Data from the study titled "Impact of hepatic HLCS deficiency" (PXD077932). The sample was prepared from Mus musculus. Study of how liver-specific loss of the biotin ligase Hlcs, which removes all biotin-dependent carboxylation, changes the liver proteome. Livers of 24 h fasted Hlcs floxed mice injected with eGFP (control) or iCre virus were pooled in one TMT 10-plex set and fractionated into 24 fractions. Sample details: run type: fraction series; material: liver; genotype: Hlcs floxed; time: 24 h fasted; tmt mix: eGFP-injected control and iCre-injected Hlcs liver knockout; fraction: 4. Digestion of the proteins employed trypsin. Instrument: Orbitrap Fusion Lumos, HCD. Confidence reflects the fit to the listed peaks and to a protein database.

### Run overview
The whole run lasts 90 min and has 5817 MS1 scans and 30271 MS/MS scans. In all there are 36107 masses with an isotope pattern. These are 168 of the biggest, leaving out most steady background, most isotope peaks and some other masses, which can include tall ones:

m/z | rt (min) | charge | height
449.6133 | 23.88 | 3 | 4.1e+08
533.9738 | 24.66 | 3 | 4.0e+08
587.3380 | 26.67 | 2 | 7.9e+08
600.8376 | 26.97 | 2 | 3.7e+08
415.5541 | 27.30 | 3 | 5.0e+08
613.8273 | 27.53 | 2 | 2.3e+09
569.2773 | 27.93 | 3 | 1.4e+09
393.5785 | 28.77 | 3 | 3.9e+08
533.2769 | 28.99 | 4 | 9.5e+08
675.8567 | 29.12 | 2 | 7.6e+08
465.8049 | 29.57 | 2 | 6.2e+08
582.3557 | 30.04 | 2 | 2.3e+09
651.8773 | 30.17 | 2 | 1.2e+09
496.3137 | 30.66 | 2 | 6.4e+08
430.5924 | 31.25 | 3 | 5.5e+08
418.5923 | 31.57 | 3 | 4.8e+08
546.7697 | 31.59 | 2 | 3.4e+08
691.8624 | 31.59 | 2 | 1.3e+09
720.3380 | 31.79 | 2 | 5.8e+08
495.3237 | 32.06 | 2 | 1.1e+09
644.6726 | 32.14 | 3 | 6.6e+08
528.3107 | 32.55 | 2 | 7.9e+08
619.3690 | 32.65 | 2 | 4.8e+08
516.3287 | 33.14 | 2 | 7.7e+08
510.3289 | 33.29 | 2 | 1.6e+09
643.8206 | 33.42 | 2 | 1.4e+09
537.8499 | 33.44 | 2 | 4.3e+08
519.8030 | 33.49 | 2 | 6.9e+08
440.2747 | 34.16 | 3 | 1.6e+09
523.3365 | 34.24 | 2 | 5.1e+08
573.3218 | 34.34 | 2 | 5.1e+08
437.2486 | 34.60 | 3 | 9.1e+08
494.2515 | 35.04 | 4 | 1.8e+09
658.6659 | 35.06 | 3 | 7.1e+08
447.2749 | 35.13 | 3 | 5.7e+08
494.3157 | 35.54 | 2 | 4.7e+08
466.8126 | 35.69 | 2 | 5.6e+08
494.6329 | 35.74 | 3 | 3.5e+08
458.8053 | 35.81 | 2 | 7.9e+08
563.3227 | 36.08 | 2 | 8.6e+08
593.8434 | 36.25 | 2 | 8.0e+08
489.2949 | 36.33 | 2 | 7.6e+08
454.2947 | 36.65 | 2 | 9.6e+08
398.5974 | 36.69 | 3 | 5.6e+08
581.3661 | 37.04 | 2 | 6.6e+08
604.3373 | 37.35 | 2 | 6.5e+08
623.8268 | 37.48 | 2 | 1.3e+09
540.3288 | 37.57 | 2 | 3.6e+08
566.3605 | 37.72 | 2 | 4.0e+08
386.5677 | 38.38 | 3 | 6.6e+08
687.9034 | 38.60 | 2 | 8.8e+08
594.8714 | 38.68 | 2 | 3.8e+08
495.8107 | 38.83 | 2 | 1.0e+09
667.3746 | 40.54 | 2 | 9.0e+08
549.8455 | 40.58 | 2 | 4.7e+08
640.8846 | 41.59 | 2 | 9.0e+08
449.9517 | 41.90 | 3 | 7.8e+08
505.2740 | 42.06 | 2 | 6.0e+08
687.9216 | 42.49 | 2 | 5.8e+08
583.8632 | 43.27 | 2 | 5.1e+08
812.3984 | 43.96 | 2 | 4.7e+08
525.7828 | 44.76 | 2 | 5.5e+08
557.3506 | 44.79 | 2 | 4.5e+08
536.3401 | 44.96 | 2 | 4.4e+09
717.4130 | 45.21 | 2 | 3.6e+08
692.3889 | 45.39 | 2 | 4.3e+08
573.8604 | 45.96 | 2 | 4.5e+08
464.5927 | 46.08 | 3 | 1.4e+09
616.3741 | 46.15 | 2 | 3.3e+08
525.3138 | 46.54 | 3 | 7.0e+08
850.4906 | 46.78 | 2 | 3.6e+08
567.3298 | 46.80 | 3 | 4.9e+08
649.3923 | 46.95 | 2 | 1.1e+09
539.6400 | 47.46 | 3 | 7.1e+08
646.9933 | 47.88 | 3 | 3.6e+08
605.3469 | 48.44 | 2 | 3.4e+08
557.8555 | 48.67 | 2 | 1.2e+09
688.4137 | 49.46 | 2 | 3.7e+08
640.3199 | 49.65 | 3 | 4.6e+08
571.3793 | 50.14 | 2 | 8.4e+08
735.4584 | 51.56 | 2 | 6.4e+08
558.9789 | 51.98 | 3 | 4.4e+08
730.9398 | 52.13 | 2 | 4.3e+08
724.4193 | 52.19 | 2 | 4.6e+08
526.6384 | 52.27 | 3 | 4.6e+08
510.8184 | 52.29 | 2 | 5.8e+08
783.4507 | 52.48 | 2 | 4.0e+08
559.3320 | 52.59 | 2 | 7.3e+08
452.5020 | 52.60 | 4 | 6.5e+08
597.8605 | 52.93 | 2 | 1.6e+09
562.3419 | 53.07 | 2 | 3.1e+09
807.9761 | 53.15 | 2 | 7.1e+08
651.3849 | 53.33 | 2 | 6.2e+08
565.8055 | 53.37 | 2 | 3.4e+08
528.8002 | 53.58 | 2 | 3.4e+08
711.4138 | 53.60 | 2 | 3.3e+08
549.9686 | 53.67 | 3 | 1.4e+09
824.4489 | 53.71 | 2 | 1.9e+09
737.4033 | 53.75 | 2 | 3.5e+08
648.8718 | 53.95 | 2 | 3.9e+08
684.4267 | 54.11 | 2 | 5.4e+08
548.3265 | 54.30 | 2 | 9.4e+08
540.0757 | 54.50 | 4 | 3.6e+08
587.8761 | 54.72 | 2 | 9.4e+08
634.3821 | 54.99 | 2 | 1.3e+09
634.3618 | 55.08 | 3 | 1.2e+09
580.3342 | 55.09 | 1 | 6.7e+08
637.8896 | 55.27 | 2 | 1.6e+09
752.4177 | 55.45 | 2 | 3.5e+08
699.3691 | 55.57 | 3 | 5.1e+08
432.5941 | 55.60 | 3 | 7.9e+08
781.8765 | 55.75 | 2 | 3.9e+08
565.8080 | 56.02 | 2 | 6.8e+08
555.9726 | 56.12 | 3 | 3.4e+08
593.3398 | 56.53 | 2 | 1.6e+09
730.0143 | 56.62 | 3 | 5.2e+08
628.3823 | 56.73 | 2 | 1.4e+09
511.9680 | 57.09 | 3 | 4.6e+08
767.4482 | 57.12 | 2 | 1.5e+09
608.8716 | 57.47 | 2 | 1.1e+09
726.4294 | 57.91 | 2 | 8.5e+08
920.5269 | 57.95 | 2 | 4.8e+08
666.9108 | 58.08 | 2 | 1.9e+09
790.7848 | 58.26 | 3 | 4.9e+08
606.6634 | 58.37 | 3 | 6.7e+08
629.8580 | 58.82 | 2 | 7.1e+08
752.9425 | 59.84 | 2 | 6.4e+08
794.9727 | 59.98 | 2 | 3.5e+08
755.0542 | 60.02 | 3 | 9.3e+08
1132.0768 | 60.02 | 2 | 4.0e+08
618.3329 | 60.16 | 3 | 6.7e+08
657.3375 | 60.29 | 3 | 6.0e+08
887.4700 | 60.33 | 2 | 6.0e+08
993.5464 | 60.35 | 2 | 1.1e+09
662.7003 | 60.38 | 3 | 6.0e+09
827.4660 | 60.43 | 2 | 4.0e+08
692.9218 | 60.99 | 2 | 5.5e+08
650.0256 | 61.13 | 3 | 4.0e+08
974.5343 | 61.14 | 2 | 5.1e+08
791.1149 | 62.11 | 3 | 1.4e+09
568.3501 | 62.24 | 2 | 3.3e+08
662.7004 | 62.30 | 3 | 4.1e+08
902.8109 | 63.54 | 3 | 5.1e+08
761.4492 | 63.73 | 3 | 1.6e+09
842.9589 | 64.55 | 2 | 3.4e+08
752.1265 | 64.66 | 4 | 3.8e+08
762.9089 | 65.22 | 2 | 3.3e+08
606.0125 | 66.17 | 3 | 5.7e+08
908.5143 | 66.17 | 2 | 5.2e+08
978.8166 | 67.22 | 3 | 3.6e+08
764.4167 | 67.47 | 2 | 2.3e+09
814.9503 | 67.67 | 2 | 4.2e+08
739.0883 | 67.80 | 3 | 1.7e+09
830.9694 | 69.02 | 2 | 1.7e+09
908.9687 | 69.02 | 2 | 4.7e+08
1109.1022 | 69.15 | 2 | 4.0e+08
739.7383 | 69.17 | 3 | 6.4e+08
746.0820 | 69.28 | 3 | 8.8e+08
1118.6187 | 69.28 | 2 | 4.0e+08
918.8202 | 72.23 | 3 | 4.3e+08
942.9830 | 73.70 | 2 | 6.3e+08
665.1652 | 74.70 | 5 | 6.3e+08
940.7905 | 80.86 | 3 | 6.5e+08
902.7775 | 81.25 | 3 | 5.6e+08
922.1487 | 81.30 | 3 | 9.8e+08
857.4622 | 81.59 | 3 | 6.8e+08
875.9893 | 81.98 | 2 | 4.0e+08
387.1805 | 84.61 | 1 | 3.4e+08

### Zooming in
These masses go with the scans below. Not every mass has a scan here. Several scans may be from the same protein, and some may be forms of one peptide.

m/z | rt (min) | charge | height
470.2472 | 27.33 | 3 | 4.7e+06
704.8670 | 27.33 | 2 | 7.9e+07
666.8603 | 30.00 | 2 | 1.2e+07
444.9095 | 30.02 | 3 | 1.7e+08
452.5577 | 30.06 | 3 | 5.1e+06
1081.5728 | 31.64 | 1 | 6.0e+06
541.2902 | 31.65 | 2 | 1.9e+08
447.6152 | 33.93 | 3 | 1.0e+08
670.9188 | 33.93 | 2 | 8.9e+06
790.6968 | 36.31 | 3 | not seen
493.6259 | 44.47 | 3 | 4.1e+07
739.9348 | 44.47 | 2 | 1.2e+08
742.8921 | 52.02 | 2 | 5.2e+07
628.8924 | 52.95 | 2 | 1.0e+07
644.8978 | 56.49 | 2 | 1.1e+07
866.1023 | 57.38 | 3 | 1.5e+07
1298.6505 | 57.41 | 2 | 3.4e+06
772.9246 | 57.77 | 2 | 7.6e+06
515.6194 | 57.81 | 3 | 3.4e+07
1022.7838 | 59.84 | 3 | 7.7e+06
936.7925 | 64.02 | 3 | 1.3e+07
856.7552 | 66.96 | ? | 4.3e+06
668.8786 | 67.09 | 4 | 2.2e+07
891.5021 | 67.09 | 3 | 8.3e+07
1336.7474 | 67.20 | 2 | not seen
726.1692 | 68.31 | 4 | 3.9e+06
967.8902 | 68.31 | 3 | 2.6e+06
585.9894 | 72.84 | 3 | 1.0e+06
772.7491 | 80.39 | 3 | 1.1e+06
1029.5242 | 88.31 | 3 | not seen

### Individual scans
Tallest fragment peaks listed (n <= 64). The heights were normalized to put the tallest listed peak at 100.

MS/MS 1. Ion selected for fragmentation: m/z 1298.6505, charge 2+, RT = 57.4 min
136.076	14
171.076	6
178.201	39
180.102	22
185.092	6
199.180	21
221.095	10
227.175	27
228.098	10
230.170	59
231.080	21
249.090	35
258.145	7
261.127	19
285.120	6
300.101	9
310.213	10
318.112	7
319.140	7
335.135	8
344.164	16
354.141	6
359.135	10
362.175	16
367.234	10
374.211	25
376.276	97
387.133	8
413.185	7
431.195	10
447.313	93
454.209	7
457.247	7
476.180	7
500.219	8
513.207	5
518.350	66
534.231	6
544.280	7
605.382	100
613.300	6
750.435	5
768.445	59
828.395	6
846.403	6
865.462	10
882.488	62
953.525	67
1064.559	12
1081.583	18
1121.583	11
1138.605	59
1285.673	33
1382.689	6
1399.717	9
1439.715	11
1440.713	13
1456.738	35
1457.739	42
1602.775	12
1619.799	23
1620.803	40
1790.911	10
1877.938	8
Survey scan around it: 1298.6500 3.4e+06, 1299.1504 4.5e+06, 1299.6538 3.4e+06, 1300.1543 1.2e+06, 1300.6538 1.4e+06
Top hit: ILM(ox)TSSASGIYGNFGQANYSAAK(tmt), 0.99
Source protein: Peroxisomal multifunctional enzyme type 2 (Hsd17b4, P51660)
Assigned peaks: Imm-Y (136.076), a2 (199.180), internal M(ox)T-CO (221.095), b2 (227.175), tag ion (230.170), internal M(ox)T-H2O (231.080), internal M(ox)T (249.090), internal SGI (258.145), internal LM(ox) (261.127), b3-CH4SO (310.213), internal GNF (319.140), internal YGN (335.135), internal LM(ox)T-H2O (344.164), internal LM(ox)T (362.175), b3 (374.211), y1 (376.276), y2 (447.313), b4-H2O (457.247), y3 (518.350), b5-H2O (544.280), y4 (605.382), y5-H2O (750.435), y5 (768.445), b9-H2O (846.403), y6-NH3 (865.462), y6 (882.488), y7 (953.525), y8-NH3 (1064.559), y8 (1081.583), y9-NH3 (1121.583), y9 (1138.605), y10 (1285.673), y11-NH3 (1382.689), y11 (1399.717), y12-NH3 (1439.715), y12-NH3 isotope (1440.713), y12 (1456.738), y12 isotope (1457.739), y13-NH3 (1602.775), y13 (1619.799), y13 isotope (1620.803)

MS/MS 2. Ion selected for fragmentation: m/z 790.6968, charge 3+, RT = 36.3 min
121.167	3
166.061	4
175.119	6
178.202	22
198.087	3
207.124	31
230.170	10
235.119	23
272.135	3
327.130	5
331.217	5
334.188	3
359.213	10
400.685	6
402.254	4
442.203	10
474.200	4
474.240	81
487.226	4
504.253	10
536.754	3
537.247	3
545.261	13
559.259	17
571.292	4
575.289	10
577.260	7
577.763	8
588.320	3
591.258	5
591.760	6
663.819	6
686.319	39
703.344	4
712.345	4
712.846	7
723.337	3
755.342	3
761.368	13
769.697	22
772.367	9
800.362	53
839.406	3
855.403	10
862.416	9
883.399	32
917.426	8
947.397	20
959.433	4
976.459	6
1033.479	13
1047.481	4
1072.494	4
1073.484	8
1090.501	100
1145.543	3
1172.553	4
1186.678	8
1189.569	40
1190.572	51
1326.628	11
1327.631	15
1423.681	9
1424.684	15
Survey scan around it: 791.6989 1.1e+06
Top hit: (tmt)-EDPDNM(ox)PHVGGNTWAGGTGGR, 0.99
Source protein: von Willebrand factor A domain-containing protein 8 (Vwa8, Q8CC88)
Assigned peaks: y1 (175.119), internal PH-CO (207.124), tag ion (230.170), internal PH (235.119), y3-NH3 (272.135), internal PDN (327.130), a1 (331.217), internal PHV (334.188), b1 (359.213), b2 (474.240), y6-NH3 (487.226), y6 (504.253), y12-H2O++ (536.754), y12-NH3++ (537.247), b3 (571.292), y7 (575.289), b8++ (591.258), b8++ isotope (591.760), y14++ (663.819), b4 (686.319), y15-H2O++ (703.344), y15++ (712.345), y8 (761.368), a5 (772.367), b5 (800.362), y9 (862.416), b6-CH4SO (883.399), b6 (947.397), y10-NH3 (959.433), y10 (976.459), y11 (1033.479), y12-H2O (1072.494), y12-NH3 (1073.484), y12 (1090.501), y13-NH3 (1172.553), y13 (1189.569), y13 isotope (1190.572), y14 (1326.628), y14 isotope (1327.631), y15 (1423.681)

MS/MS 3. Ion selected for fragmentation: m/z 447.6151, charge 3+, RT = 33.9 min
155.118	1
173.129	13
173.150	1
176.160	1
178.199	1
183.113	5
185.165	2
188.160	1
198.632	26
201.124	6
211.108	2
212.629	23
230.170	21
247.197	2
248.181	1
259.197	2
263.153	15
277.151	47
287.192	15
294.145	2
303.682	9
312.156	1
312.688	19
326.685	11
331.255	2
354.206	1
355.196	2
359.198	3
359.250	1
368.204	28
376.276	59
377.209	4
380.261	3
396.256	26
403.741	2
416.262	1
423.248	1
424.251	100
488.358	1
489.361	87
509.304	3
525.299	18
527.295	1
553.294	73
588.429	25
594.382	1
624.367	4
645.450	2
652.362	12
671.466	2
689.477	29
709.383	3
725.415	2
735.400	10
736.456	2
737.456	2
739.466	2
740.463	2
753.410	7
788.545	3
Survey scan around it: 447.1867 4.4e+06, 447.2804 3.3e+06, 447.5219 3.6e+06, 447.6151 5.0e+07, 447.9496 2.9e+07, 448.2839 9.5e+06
Top hit: (tmt)-GHEVTVLK(tmt), 0.99
Source protein: UDP-glucuronosyltransferase 2A3 (Ugt2a3, Q8BWQ1)
Assigned peaks: internal VT-CO (173.129), internal VT-H2O (183.113), internal VT (201.124), b2++ (212.629), tag ion (230.170), a1 (259.197), b3++ (277.151), b1 (287.192), b4++ (326.685), y1-NH3 (359.250), b5-H2O++ (368.204), y1 (376.276), b5++ (377.209), a2 (396.256), b2 (424.251), y2 (489.361), a3 (525.299), b3 (553.294), y3 (588.429), a4 (624.367), b4 (652.362), y4-H2O (671.466), y4 (689.477), a5 (725.415), b5-H2O (735.400), b5 (753.410), y5 (788.545)

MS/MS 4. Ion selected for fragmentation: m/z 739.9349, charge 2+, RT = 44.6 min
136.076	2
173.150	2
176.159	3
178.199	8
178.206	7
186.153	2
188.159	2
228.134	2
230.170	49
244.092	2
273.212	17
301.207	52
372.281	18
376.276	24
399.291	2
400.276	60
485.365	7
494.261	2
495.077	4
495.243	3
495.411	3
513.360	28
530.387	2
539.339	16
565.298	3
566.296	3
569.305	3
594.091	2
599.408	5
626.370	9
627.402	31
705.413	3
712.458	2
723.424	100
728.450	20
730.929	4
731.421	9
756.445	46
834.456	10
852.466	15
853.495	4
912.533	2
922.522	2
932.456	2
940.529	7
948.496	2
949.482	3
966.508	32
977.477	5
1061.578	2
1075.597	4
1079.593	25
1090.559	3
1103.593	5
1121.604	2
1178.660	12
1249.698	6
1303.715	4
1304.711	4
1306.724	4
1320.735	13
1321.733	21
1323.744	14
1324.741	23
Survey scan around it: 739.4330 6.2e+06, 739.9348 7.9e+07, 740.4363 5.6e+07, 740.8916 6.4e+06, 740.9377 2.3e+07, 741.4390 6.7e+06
Top hit: (tmt)-AVINEPSYK(tmt), 0.99
Source protein: UDP-glucuronosyltransferase 2A3 (Ugt2a3, Q8BWQ1)
Assigned peaks: Imm-Y (136.076), internal IN (228.134), tag ion (230.170), internal NE (244.092), a1 (273.212), b1 (301.207), a2 (372.281), y1 (376.276), b2 (400.276), a3 (485.365), b3 (513.360), y2 (539.339), a4 (599.408), y3 (626.370), b4 (627.402), y4-H2O (705.413), y4 (723.424), a5 (728.450), parent-H2O++ (730.929), parent-NH3++ (731.421), b5 (756.445), y5-H2O (834.456), y5 (852.466), b6 (853.495), a7 (912.533), b7-H2O (922.522), b7 (940.529), y6-H2O (948.496), y6-NH3 (949.482), y6 (966.508), y7-H2O (1061.578), a8 (1075.597), y7 (1079.593), b8 (1103.593), y8 (1178.660)

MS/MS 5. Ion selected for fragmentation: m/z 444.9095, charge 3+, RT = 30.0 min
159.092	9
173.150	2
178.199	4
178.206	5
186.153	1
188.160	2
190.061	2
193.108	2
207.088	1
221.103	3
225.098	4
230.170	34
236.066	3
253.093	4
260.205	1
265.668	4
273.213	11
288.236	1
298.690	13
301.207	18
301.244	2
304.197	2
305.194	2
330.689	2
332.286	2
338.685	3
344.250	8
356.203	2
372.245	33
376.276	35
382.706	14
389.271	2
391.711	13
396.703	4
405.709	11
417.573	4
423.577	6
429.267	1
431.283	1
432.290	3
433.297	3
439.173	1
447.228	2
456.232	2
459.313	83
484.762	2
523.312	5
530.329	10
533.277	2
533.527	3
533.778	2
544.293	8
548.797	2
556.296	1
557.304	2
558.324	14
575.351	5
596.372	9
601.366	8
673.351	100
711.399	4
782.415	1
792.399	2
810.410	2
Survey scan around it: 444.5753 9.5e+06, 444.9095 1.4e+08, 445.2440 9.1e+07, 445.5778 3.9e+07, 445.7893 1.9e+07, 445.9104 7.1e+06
Top hit: (tmt)-AAWDHM(ox)K(tmt), 0.99
Source protein: Peroxisomal multifunctional enzyme type 2 (Hsd17b4, P51660)
Assigned peaks: Imm-W (159.092), internal DH-CO (225.098), tag ion (230.170), internal DH (253.093), a1 (273.213), y3-CH4SO++ (298.690), b1 (301.207), y3++ (330.689), a2 (344.250), b2 (372.245), y1 (376.276), b5-H2O++ (396.703), b5++ (405.709), parent-CH4SO+++ (423.577), internal WDH (439.173), y2-CH4SO (459.313), y2 (523.312), a3 (530.329), b3 (558.324), y3-CH4SO (596.372), b4 (673.351), y4-CH4SO (711.399), a5 (782.415), b5-H2O (792.399), b5 (810.410)

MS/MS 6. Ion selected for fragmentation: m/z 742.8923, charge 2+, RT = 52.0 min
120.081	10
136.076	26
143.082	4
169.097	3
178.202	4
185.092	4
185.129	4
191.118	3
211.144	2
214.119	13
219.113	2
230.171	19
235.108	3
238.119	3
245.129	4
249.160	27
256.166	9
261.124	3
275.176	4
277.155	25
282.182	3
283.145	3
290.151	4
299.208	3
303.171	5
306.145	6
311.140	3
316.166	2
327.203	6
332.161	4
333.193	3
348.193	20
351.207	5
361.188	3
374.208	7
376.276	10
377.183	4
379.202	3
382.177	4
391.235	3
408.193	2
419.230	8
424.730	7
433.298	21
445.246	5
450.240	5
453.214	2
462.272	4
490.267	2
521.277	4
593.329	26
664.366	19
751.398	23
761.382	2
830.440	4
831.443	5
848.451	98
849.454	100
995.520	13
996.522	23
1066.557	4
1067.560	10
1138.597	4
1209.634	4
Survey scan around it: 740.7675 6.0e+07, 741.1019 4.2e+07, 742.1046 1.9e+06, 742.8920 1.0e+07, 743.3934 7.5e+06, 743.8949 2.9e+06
Top hit: unassigned

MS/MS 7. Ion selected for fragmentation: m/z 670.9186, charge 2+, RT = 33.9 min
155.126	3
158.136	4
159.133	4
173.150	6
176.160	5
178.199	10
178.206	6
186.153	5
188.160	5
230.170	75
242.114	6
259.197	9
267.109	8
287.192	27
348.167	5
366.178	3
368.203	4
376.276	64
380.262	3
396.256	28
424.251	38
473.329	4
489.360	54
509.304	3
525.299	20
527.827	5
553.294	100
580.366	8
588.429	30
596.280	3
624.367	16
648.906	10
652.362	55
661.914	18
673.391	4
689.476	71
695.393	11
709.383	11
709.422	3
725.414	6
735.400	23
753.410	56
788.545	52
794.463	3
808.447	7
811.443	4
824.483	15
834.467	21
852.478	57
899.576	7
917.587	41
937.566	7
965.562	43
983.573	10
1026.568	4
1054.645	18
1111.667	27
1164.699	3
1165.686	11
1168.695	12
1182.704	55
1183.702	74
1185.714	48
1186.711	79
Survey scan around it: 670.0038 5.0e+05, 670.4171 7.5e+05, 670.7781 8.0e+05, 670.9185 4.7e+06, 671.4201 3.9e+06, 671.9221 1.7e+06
The same neutral mass as scan 3, at another charge and at about the same time. Recurring here: scan 3's b3, b4, b5, y1, y2, y3, y4 and y5.
Top hit: (tmt)-GHEVTVLK(tmt), 0.99
Source protein: UDP-glucuronosyltransferase 2A3 (Ugt2a3, Q8BWQ1)
Assigned peaks: tag ion (230.170), a1 (259.197), internal HE (267.109), b1 (287.192), internal HEV-H2O (348.167), internal HEV (366.178), b5-H2O++ (368.203), y1 (376.276), a2 (396.256), b2 (424.251), y2 (489.360), a3 (525.299), y7++ (527.827), b3 (553.294), y3 (588.429), a4 (624.367), b4 (652.362), parent-H2O++ (661.914), y4 (689.476), a5 (725.414), b5-H2O (735.400), b5 (753.410), y5 (788.545), a6 (824.483), b6-H2O (834.467), b6 (852.478), y6-H2O (899.576), y6 (917.587), a7 (937.566), b7 (965.562), y7 (1054.645)

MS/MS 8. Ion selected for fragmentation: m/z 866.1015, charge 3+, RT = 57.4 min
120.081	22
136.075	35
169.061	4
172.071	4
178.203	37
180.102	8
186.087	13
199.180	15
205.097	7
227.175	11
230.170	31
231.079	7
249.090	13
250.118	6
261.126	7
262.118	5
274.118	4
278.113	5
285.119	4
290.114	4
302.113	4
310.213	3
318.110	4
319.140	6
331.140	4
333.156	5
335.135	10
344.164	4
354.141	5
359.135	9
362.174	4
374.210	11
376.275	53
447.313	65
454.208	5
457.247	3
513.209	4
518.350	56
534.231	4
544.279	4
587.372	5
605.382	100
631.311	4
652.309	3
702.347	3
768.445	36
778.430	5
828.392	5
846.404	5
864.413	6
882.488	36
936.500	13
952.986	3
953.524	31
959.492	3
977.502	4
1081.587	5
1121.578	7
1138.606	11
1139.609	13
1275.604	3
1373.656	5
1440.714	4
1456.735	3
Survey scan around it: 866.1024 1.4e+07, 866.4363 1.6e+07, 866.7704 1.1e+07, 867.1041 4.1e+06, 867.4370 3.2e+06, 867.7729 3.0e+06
The same neutral mass as scan 1, at another charge and at about the same time. Recurring here: scan 1's y3, y4, y5, y6, y7, y8, y9 and y12.
Top hit: ILM(ox)TSSASGIYGNFGQANYSAAK(tmt), 0.99
Source protein: Peroxisomal multifunctional enzyme type 2 (Hsd17b4, P51660)
Assigned peaks: Imm-F (120.081), Imm-Y (136.075), internal GN (172.071), internal GQ (186.087), a2 (199.180), internal FG (205.097), b2 (227.175), tag ion (230.170), internal M(ox)T-H2O (231.079), internal M(ox)T (249.090), internal NY-CO (250.118), internal LM(ox) (261.126), internal NF (262.118), internal NY (278.113), b3-CH4SO (310.213), internal GNF (319.140), internal FGQ (333.156), internal YGN (335.135), internal LM(ox)T-H2O (344.164), internal LM(ox)T (362.174), b3 (374.210), y1 (376.275), y2 (447.313), b4-H2O (457.247), y3 (518.350), b5-H2O (544.279), y4-H2O (587.372), y4 (605.382), b6-H2O (631.311), b7-H2O (702.347), y5 (768.445), b9-H2O (846.404), b9 (864.413), y6 (882.488), y7-NH3 (936.500), y7 (953.524), b10-H2O (959.492), b10 (977.502), y8 (1081.587), y9-NH3 (1121.578), y9 (1138.606), y9 isotope (1139.609), y12 (1456.735)

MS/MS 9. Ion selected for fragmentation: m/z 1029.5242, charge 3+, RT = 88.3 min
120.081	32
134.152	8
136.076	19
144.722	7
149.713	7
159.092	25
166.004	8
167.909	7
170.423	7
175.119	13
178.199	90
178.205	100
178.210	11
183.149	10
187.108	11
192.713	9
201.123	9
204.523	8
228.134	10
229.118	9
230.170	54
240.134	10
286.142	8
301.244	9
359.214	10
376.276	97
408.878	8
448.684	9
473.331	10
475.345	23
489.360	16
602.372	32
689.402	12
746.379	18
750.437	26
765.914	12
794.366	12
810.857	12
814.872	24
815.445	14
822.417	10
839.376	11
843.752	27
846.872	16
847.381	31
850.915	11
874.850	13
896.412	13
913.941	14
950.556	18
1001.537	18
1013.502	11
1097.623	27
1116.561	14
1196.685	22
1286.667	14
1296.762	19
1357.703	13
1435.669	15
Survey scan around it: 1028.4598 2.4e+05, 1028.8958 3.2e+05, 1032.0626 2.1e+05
Top hit: (tmt)-EM(ox)EEFVQSSGEHGVVVFSLGSMVK(tmt), 0.90
Source protein: UDP-glucuronosyltransferase 2A3 (Ugt2a3, Q8BWQ1)
Assigned peaks: Imm-F (120.081), tag ion (230.170), b1 (359.214), y1 (376.276), y2 (475.345), y11-NH3++ (689.402), y5 (750.437), b13++ (846.872), b14++ (896.412), y7 (950.556), y8 (1097.623), y9 (1196.685)

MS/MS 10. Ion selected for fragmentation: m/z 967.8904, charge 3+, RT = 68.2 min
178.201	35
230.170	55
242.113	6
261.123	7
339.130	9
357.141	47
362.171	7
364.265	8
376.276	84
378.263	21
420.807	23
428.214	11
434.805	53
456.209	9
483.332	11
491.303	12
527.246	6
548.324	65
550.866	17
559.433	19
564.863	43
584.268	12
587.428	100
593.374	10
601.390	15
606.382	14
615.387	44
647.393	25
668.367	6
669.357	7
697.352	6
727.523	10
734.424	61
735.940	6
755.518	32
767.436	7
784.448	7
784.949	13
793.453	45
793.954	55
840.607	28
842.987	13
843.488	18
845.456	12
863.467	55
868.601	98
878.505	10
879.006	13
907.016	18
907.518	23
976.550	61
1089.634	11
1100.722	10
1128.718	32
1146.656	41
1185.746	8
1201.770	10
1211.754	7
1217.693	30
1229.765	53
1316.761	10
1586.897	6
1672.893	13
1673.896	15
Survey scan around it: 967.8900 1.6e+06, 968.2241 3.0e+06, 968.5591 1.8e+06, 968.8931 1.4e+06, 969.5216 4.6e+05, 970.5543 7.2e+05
Top hit: (tmt)-K(tmt)PALPYTPGSDVAGIIESVGDK(tmt), 0.99
Source protein: Quinone oxidoreductase (Cryz, P47199)
Assigned peaks: tag ion (230.170), internal PGS (242.113), internal PY (261.123), internal PGSD (357.141), internal PYT (362.171), y1 (376.276), b3++ (378.263), b4++ (434.805), internal PGSDV (456.209), b5++ (483.332), y2 (491.303), internal PGSDVA (527.246), y3 (548.324), a1 (559.433), b6++ (564.863), b1 (587.428), b7-H2O++ (606.382), b7++ (615.387), y4 (647.393), a3 (727.523), y5 (734.424), b10++ (735.940), b3 (755.518), b11-H2O++ (784.448), b11-H2O++ isotope (784.949), b11++ (793.453), b11++ isotope (793.954), a4 (840.607), b12++ (842.987), b12++ isotope (843.488), y6-H2O (845.456), y6 (863.467), b4 (868.601), b13++ (878.505), b13++ isotope (879.006), b14++ (907.016), b14++ isotope (907.518), y7 (976.550), y8 (1089.634), a6 (1100.722), b6 (1128.718), y9 (1146.656), a7 (1201.770), b7-H2O (1211.754), y10 (1217.693), b7 (1229.765), y11 (1316.761), y15 (1672.893), y15 isotope (1673.896)

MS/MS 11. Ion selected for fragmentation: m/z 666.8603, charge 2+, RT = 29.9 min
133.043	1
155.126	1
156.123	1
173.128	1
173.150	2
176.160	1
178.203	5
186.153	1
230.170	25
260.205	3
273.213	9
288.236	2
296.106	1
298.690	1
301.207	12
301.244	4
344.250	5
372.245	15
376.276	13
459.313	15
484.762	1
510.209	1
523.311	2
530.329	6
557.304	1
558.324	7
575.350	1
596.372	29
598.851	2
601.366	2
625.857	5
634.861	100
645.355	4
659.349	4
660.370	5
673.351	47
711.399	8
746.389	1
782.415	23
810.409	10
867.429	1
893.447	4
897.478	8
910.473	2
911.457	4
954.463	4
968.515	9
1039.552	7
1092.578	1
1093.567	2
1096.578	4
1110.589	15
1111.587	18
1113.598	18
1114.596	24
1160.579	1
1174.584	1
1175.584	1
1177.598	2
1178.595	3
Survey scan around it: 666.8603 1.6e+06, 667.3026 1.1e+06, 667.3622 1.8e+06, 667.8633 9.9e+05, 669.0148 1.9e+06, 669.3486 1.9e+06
Same neutral mass as scan 5, at another charge and at about the same time. The peaks in common include that scan's b1, b2, b3, b4, b5, y1 and y2.
Top hit: (tmt)-AAWDHM(ox)K(tmt), 0.99
Source protein: Peroxisomal multifunctional enzyme type 2 (Hsd17b4, P51660)
Assigned peaks: tag ion (230.170), a1 (273.213), b1 (301.207), a2 (344.250), b2 (372.245), y1 (376.276), y2-CH4SO (459.313), internal AWDH (510.209), y2 (523.311), a3 (530.329), b3 (558.324), y3-CH4SO (596.372), parent-CH4SO++ (634.861), a4 (645.355), y3 (660.370), b4 (673.351), y4-CH4SO (711.399), a5 (782.415), b5 (810.409), b6-CH4SO (893.447), y5-CH4SO (897.478), y6-CH4SO (968.515)

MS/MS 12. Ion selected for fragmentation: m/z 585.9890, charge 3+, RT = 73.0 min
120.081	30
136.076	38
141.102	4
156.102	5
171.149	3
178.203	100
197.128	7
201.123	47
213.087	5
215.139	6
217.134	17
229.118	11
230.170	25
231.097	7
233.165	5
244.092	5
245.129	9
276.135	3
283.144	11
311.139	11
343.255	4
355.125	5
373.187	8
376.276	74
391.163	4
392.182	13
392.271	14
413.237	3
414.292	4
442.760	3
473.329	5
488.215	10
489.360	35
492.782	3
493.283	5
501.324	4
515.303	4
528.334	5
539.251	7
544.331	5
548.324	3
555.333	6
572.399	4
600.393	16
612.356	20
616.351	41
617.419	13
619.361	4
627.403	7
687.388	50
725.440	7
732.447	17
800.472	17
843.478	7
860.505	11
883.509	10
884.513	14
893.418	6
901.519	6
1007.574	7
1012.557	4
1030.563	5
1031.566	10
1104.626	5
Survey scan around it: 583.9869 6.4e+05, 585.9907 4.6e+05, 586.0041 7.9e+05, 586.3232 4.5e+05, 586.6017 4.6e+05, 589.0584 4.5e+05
Top hit: DIYFLPFQDQLK(tmt), 0.99
Source protein: von Willebrand factor A domain-containing protein 8 (Vwa8, Q8CC88)
Assigned peaks: Imm-F (120.081), Imm-Y (136.076), a2 (201.123), b2 (229.118), tag ion (230.170), internal PFQ (373.187), y1 (376.276), internal FQD (391.163), b3 (392.182), internal PFQD (488.215), y2 (489.360), b4 (539.251), y3-NH3 (600.393), y3 (617.419), y4 (732.447), y5-NH3 (843.478), y5 (860.505), y6 (1007.574), y7 (1104.626)

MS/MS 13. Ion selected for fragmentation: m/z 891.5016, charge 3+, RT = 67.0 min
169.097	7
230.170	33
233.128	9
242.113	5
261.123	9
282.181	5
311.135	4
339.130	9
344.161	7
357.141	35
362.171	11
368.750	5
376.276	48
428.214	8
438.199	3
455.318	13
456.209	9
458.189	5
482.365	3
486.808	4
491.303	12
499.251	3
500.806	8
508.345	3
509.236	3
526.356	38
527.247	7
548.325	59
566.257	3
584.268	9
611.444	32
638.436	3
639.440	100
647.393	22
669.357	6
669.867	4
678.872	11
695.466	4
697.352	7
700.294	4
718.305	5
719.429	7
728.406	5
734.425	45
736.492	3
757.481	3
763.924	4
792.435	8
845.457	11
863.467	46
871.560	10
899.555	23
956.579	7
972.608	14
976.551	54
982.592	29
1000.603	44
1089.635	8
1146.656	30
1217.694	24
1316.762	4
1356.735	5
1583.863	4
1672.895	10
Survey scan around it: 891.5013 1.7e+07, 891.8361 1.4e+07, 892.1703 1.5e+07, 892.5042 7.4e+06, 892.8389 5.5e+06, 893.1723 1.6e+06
Compared with scan 10, this peptide measures about 229.17 Da lighter. Shared peaks include scan 10's y5, y6, y7, y8, y9, y10, y11 and y15. Shifted by that mass, divided by the ion's charge: that scan's b3 to 526.356, b4 to 639.440, b5++ to 368.750, b6 to 899.555, b7 to 1000.603.
Top hit: K(tmt)PALPYTPGSDVAGIIESVGDK(tmt), 0.98
Source protein: Quinone oxidoreductase (Cryz, P47199)
Assigned peaks: internal PA (169.097), tag ion (230.170), internal PY-CO (233.128), internal PGS (242.113), internal PY (261.123), internal PAL (282.181), internal PYT-H2O (344.161), internal PGSD (357.141), internal PYT (362.171), b5++ (368.750), y1 (376.276), b2 (455.318), internal PGSDV (456.209), y2 (491.303), b7++ (500.806), b3-H2O (508.345), b3 (526.356), internal PGSDVA (527.247), y3 (548.325), a4 (611.444), b4 (639.440), y4 (647.393), b11-H2O++ (669.867), b11++ (678.872), b12++ (728.406), y5 (734.425), b5 (736.492), b13++ (763.924), b14++ (792.435), y6-H2O (845.457), y6 (863.467), a6 (871.560), b6 (899.555), a7 (972.608), y7 (976.551), b7-H2O (982.592), b7 (1000.603), y8 (1089.635), y9 (1146.656), y10 (1217.694), y11 (1316.762), b11 (1356.735), b14 (1583.863), y15 (1672.895)

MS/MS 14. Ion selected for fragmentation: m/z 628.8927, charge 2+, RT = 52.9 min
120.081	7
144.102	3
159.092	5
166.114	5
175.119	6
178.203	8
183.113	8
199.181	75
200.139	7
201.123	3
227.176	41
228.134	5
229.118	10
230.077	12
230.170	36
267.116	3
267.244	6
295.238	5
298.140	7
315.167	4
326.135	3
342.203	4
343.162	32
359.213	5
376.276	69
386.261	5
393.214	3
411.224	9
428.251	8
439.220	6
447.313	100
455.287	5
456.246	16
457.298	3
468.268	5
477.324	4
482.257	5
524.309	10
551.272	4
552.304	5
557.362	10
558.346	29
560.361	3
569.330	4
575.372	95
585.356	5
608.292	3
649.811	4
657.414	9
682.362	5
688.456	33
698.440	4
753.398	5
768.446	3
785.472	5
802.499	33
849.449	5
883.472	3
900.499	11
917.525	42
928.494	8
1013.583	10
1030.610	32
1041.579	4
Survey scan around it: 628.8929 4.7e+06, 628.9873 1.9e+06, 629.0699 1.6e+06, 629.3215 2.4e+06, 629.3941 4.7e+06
Top hit: IILDNLQAK(tmt), 0.99
Source protein: von Willebrand factor A domain-containing protein 8 (Vwa8, Q8CC88)
Assigned peaks: a2 (199.181), internal NL-CO (200.139), internal LD-CO (201.123), b2 (227.176), internal NL (228.134), internal LD (229.118), internal DN (230.077), tag ion (230.170), internal ILD (342.203), internal LDN (343.162), y1 (376.276), y2 (447.313), b4 (455.287), internal ILDN (456.246), b5-NH3 (552.304), y3-H2O (557.362), y3-NH3 (558.346), b5 (569.330), y3 (575.372), y4 (688.456), y5-NH3 (785.472), y5 (802.499), y6-NH3 (900.499), y6 (917.525), y7-NH3 (1013.583), y7 (1030.610)

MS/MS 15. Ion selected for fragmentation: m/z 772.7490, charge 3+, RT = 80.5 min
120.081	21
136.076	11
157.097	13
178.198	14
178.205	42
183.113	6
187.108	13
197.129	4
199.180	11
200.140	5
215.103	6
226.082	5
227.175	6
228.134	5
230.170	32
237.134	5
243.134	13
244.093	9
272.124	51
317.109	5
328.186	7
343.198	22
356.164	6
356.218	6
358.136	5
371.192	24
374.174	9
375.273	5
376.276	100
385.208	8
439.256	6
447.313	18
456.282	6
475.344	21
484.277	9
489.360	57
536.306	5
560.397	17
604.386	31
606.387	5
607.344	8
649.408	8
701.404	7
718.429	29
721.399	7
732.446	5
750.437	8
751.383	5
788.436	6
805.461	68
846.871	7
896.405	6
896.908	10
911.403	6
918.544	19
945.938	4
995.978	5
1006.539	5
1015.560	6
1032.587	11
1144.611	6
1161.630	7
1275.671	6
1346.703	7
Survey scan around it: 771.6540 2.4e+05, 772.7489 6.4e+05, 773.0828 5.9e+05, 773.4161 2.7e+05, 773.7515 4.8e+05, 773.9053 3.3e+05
Top hit: GVDVIIEMLANENLSNDLK(tmt), 0.99
Source protein: Quinone oxidoreductase (Cryz, P47199)
Assigned peaks: b2 (157.097), internal VD-CO (187.108), internal II-CO (199.180), internal NL-CO (200.140), internal VD (215.103), internal NE-H2O (226.082), internal II (227.175), internal NL (228.134), tag ion (230.170), internal IE (243.134), internal NE (244.093), b3 (272.124), internal SND (317.109), internal DVI (328.186), a4 (343.198), internal IEM-H2O (356.164), internal IIE (356.218), internal NEN (358.136), b4 (371.192), internal IEM (374.174), y1 (376.276), a5 (456.282), b5 (484.277), y2 (489.360), y3 (604.386), y4-NH3 (701.404), y4 (718.429), y11-H2O++ (721.399), y5-NH3 (788.436), y5 (805.461), y6 (918.544), y7-NH3 (1015.560), y7 (1032.587), y8-NH3 (1144.611), y8 (1161.630), y9 (1275.671), y10 (1346.703)

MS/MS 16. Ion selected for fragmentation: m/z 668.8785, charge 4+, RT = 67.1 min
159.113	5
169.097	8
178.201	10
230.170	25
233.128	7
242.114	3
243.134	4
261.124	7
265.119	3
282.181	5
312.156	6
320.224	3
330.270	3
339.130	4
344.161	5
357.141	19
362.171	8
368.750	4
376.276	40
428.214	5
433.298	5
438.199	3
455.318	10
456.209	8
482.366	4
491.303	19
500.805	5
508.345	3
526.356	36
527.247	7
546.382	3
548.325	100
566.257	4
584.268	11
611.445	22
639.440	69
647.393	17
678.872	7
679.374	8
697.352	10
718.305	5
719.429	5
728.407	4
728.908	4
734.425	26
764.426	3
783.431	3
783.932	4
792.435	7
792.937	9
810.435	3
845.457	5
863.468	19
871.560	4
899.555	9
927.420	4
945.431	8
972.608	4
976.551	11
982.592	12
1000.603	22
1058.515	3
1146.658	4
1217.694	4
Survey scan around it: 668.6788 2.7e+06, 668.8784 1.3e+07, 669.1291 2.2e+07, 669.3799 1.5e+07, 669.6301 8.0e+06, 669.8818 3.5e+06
The same neutral mass as scan 13, at another charge and at about the same time. The peaks in common include scan 13's y2, y3, y4, y5, y6, y7, y9 and y10.
Top hit: K(tmt)PALPYTPGSDVAGIIESVGDK(tmt), 0.98
Source protein: Quinone oxidoreductase (Cryz, P47199)
Assigned peaks: internal PA (169.097), tag ion (230.170), internal PY-CO (233.128), internal PGS (242.114), internal IE (243.134), internal PY (261.124), internal YT (265.119), internal PAL (282.181), b4++ (320.224), a1 (330.270), internal PYT-H2O (344.161), internal PGSD (357.141), internal PYT (362.171), b5++ (368.750), y1 (376.276), b2 (455.318), internal PGSDV (456.209), y2 (491.303), b7++ (500.805), b3-H2O (508.345), b3 (526.356), internal PGSDVA (527.247), y3 (548.325), a4 (611.445), b4 (639.440), y4 (647.393), b11++ (678.872), b11++ isotope (679.374), b12++ (728.407), b12++ isotope (728.908), y5 (734.425), b14-H2O++ (783.431), b14-H2O++ isotope (783.932), b14++ (792.435), b14++ isotope (792.937), y6-H2O (845.457), y6 (863.468), a6 (871.560), b6 (899.555), a7 (972.608), y7 (976.551), b7-H2O (982.592), b7 (1000.603), y9 (1146.658), y10 (1217.694)

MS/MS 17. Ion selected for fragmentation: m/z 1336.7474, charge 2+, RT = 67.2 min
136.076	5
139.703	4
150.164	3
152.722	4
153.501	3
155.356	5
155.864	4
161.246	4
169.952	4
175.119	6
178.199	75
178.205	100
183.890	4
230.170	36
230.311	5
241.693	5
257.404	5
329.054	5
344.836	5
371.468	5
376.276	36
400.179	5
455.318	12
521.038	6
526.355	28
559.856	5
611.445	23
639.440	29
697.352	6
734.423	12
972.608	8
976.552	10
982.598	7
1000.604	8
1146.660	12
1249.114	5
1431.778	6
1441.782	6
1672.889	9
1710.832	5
The same neutral mass as scan 13, at another charge and at about the same time. A modification may sit on another residue here, which would move the fragments between the two sites. Shared peaks include that scan's b3, b4, b7, y1, y5, y7, y9 and y15.
Top hit: (tmt)-KPALPYTPGSDVAGIIESVGDK(tmt), 0.60; else K(tmt)PALPYTPGSDVAGIIESVGDK(tmt), 0.25
Positional isomers that this scan does not fully resolve.
Source protein: Quinone oxidoreductase (Cryz, P47199)
Assigned peaks, taking the likeliest candidate: Imm-Y (136.076), tag ion (230.170), y1 (376.276), b2 (455.318), b3 (526.355), a4 (611.445), b4 (639.440), y5 (734.423), a7 (972.608), y7 (976.552), b7-H2O (982.598), b7 (1000.604), y9 (1146.660), y12 (1431.778), y15 (1672.889)

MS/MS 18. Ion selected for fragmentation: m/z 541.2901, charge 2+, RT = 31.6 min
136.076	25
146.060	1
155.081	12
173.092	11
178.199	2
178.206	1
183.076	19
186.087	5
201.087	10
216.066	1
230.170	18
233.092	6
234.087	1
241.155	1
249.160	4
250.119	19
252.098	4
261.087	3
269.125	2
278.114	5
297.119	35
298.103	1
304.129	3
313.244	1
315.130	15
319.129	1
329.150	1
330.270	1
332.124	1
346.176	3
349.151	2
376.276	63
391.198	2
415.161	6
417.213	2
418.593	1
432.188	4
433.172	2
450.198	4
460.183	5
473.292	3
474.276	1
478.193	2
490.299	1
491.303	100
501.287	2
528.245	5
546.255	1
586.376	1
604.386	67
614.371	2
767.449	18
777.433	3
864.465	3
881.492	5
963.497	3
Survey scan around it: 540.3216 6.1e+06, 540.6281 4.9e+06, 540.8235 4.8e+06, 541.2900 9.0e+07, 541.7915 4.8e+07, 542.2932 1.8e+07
Top hit: EANYIDK(tmt), 0.99
Source protein: Quinone oxidoreductase (Cryz, P47199)
Assigned peaks: Imm-Y (136.076), a2 (173.092), b2-H2O (183.076), internal AN (186.087), b2 (201.087), tag ion (230.170), internal NY-CO (250.119), internal NY (278.114), b3-H2O (297.119), b3-NH3 (298.103), b3 (315.130), internal ANY (349.151), y1 (376.276), internal NYI (391.198), a4 (450.198), b4-H2O (460.183), y2-H2O (473.292), y2-NH3 (474.276), b4 (478.193), y2 (491.303), y3-H2O (586.376), y3 (604.386), y4 (767.449), y5-NH3 (864.465), y5 (881.492)

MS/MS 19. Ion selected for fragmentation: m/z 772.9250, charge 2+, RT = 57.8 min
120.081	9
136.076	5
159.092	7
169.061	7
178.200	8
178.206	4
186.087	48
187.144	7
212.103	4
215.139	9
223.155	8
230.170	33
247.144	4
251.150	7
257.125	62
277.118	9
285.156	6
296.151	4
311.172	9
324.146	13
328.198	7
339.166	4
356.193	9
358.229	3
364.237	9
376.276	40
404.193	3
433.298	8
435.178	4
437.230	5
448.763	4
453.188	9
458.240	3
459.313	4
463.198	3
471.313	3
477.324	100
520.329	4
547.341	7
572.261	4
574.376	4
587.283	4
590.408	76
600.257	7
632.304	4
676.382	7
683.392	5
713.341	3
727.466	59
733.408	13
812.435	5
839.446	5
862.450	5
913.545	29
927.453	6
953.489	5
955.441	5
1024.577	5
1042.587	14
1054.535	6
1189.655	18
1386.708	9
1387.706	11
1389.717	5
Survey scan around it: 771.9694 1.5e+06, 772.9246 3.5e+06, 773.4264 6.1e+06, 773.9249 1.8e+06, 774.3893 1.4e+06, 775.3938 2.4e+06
Top hit: ANAVFEWHITK(tmt), 0.99
Source protein: Peroxisomal multifunctional enzyme type 2 (Hsd17b4, P51660)
Assigned peaks: Imm-F (120.081), Imm-W (159.092), b2-NH3 (169.061), b2 (186.087), internal IT-CO (187.144), internal IT (215.139), internal HI-CO (223.155), tag ion (230.170), internal VF (247.144), internal HI (251.150), b3 (257.125), internal FE (277.118), internal NAV (285.156), internal WH-CO (296.151), internal WH (324.146), a4 (328.198), b4-NH3 (339.166), b4 (356.193), y1 (376.276), internal EWH-H2O (435.178), internal WHI (437.230), y5-NH3++ (448.763), internal EWH (453.188), y2-H2O (459.313), internal FEW (463.198), y2 (477.324), y3 (590.408), internal FEWH (600.257), b6 (632.304), y4 (727.466), y5 (913.545), a8 (927.453), b8 (955.441), y6-H2O (1024.577), y6 (1042.587), y7 (1189.655)

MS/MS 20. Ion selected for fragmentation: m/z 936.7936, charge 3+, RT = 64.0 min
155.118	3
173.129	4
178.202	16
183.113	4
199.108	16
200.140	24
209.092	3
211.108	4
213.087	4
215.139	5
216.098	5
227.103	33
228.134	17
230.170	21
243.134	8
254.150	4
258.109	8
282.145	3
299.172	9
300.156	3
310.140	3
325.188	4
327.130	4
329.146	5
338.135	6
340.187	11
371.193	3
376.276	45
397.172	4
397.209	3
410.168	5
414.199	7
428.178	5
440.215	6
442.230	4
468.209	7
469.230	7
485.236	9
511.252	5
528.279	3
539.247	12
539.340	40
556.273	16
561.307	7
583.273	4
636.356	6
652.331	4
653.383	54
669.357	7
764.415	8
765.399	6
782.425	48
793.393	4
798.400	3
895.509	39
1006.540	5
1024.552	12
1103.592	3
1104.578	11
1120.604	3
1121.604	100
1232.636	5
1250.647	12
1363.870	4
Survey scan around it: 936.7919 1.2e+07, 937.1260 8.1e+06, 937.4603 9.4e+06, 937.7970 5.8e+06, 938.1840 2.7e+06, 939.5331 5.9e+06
Top hit: NLADAAIETNTEDSLEPELENYK(tmt), 0.99
Source protein: von Willebrand factor A domain-containing protein 8 (Vwa8, Q8CC88)
Assigned peaks: internal EP-CO (199.108), a2 (200.140), internal EP-H2O (209.092), b2-NH3 (211.108), internal IE-CO (215.139), internal TN (216.098), internal EP (227.103), b2 (228.134), tag ion (230.170), internal IE (243.134), internal ADA (258.109), b3-NH3 (282.145), b3 (299.172), internal LAD (300.156), internal ADAA (329.146), internal LEP (340.187), internal LADA (371.193), y1 (376.276), b4-NH3 (397.172), b4 (414.199), b5-NH3 (468.209), internal LEPE (469.230), b5 (485.236), a6 (528.279), b6-NH3 (539.247), y2 (539.340), b6 (556.273), y7++ (561.307), internal PELEN (583.273), y3-NH3 (636.356), b7-NH3 (652.331), y3 (653.383), b7 (669.357), y4-H2O (764.415), y4-NH3 (765.399), y4 (782.425), b8 (798.400), y5 (895.509), y6-H2O (1006.540), y6 (1024.552), y7-H2O (1103.592), y7-NH3 (1104.578), y7 (1121.604), y8-H2O (1232.636), y8 (1250.647)

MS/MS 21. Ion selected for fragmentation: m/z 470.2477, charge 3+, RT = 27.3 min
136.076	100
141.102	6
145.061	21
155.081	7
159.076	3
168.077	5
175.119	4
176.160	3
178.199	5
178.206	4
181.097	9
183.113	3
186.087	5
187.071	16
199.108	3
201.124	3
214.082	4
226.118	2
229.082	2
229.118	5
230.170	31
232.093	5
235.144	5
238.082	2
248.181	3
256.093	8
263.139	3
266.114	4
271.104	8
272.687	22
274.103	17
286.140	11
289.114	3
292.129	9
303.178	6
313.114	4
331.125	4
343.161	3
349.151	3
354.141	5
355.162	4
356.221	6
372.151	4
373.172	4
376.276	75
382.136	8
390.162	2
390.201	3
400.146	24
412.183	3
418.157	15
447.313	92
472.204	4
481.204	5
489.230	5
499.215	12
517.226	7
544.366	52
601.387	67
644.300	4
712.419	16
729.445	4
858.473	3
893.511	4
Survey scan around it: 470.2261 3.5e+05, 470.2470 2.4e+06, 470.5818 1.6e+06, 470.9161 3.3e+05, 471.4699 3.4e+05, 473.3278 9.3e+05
Top hit: SGSGEVYQGPAK(tmt), 0.99
Source protein: Peroxisomal multifunctional enzyme type 2 (Hsd17b4, P51660)
Assigned peaks: Imm-Y (136.076), b2 (145.061), internal GP (155.081), internal GE-CO (159.076), internal QG (186.087), internal GE (187.071), internal EV-CO (201.124), b3-H2O (214.082), internal GPA (226.118), internal EV (229.118), tag ion (230.170), b3 (232.093), internal VY-CO (235.144), internal SGE-H2O (256.093), internal VY (263.139), b4-H2O (271.104), y3++ (272.687), internal SGE (274.103), internal GEV (286.140), b4 (289.114), internal YQ (292.129), internal GSGE (331.125), internal YQG (349.151), internal SGEV (373.172), y1 (376.276), a5 (390.162), b5-H2O (400.146), b5 (418.157), y2 (447.313), a6 (489.230), b6-H2O (499.215), b6 (517.226), y3 (544.366), y4 (601.387), y5-NH3 (712.419), y5 (729.445)

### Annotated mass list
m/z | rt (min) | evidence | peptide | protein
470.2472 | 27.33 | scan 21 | SGSGEVYQGPAK(tmt) | Hsd17b4
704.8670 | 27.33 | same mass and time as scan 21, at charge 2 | SGSGEVYQGPAK(tmt) | Hsd17b4
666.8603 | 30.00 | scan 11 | (tmt)-AAWDHM(ox)K(tmt) | Hsd17b4
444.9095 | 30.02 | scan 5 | (tmt)-AAWDHM(ox)K(tmt) | Hsd17b4
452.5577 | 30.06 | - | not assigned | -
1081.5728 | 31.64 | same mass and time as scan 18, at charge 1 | EANYIDK(tmt) | Cryz
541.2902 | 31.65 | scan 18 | EANYIDK(tmt) | Cryz
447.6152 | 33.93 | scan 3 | (tmt)-GHEVTVLK(tmt) | Ugt2a3
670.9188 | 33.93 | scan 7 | (tmt)-GHEVTVLK(tmt) | Ugt2a3
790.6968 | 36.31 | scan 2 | (tmt)-EDPDNM(ox)PHVGGNTWAGGTGGR | Vwa8
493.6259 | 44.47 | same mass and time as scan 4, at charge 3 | (tmt)-AVINEPSYK(tmt) | Ugt2a3
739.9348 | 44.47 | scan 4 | (tmt)-AVINEPSYK(tmt) | Ugt2a3
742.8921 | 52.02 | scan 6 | not assigned | -
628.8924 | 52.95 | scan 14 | IILDNLQAK(tmt) | Vwa8
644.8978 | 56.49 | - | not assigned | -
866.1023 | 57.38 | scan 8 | ILM(ox)TSSASGIYGNFGQANYSAAK(tmt) | Hsd17b4
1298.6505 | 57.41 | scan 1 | ILM(ox)TSSASGIYGNFGQANYSAAK(tmt) | Hsd17b4
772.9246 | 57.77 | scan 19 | ANAVFEWHITK(tmt) | Hsd17b4
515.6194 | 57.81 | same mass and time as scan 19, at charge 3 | ANAVFEWHITK(tmt) | Hsd17b4
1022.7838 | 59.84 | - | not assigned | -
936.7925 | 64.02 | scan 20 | NLADAAIETNTEDSLEPELENYK(tmt) | Vwa8
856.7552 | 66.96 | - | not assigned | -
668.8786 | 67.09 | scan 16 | K(tmt)PALPYTPGSDVAGIIESVGDK(tmt) | Cryz
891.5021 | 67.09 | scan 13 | K(tmt)PALPYTPGSDVAGIIESVGDK(tmt) | Cryz
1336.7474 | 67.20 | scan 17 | (tmt)-KPALPYTPGSDVAGIIESVGDK(tmt) (site uncertain) | Cryz
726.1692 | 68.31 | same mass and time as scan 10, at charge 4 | (tmt)-K(tmt)PALPYTPGSDVAGIIESVGDK(tmt) | Cryz
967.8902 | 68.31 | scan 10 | (tmt)-K(tmt)PALPYTPGSDVAGIIESVGDK(tmt) | Cryz
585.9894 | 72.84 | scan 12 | DIYFLPFQDQLK(tmt) | Vwa8
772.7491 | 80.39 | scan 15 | GVDVIIEMLANENLSNDLK(tmt) | Cryz
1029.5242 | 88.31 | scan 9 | (tmt)-EM(ox)EEFVQSSGEHGVVVFSLGSMVK(tmt) | Ugt2a3

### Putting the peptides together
- Scans 1, 5, 8, 11, 19 and 21: 4 peptides of Peroxisomal multifunctional enzyme type 2 (Hsd17b4, P51660). These scans cover residues 133-139, 146-168, 645-655 and 669-680 of its 735 residues.
- Scans 2, 12, 14 and 20: 4 peptides of von Willebrand factor A domain-containing protein 8 (Vwa8, Q8CC88). These scans cover residues 264-275, 700-722, 1556-1576 and 1656-1664 of its 1905 residues.
- Scans 3, 4, 7 and 9: 3 peptides of UDP-glucuronosyltransferase 2A3 (Ugt2a3, Q8BWQ1). These scans cover residues 50-57, 291-314 and 431-439 of its 534 residues.
- Scans 10, 13, 15, 16, 17 and 18: 3 peptides of Quinone oxidoreductase (Cryz, P47199). These scans cover residues 62-83, 202-208 and 219-237 of its 331 residues.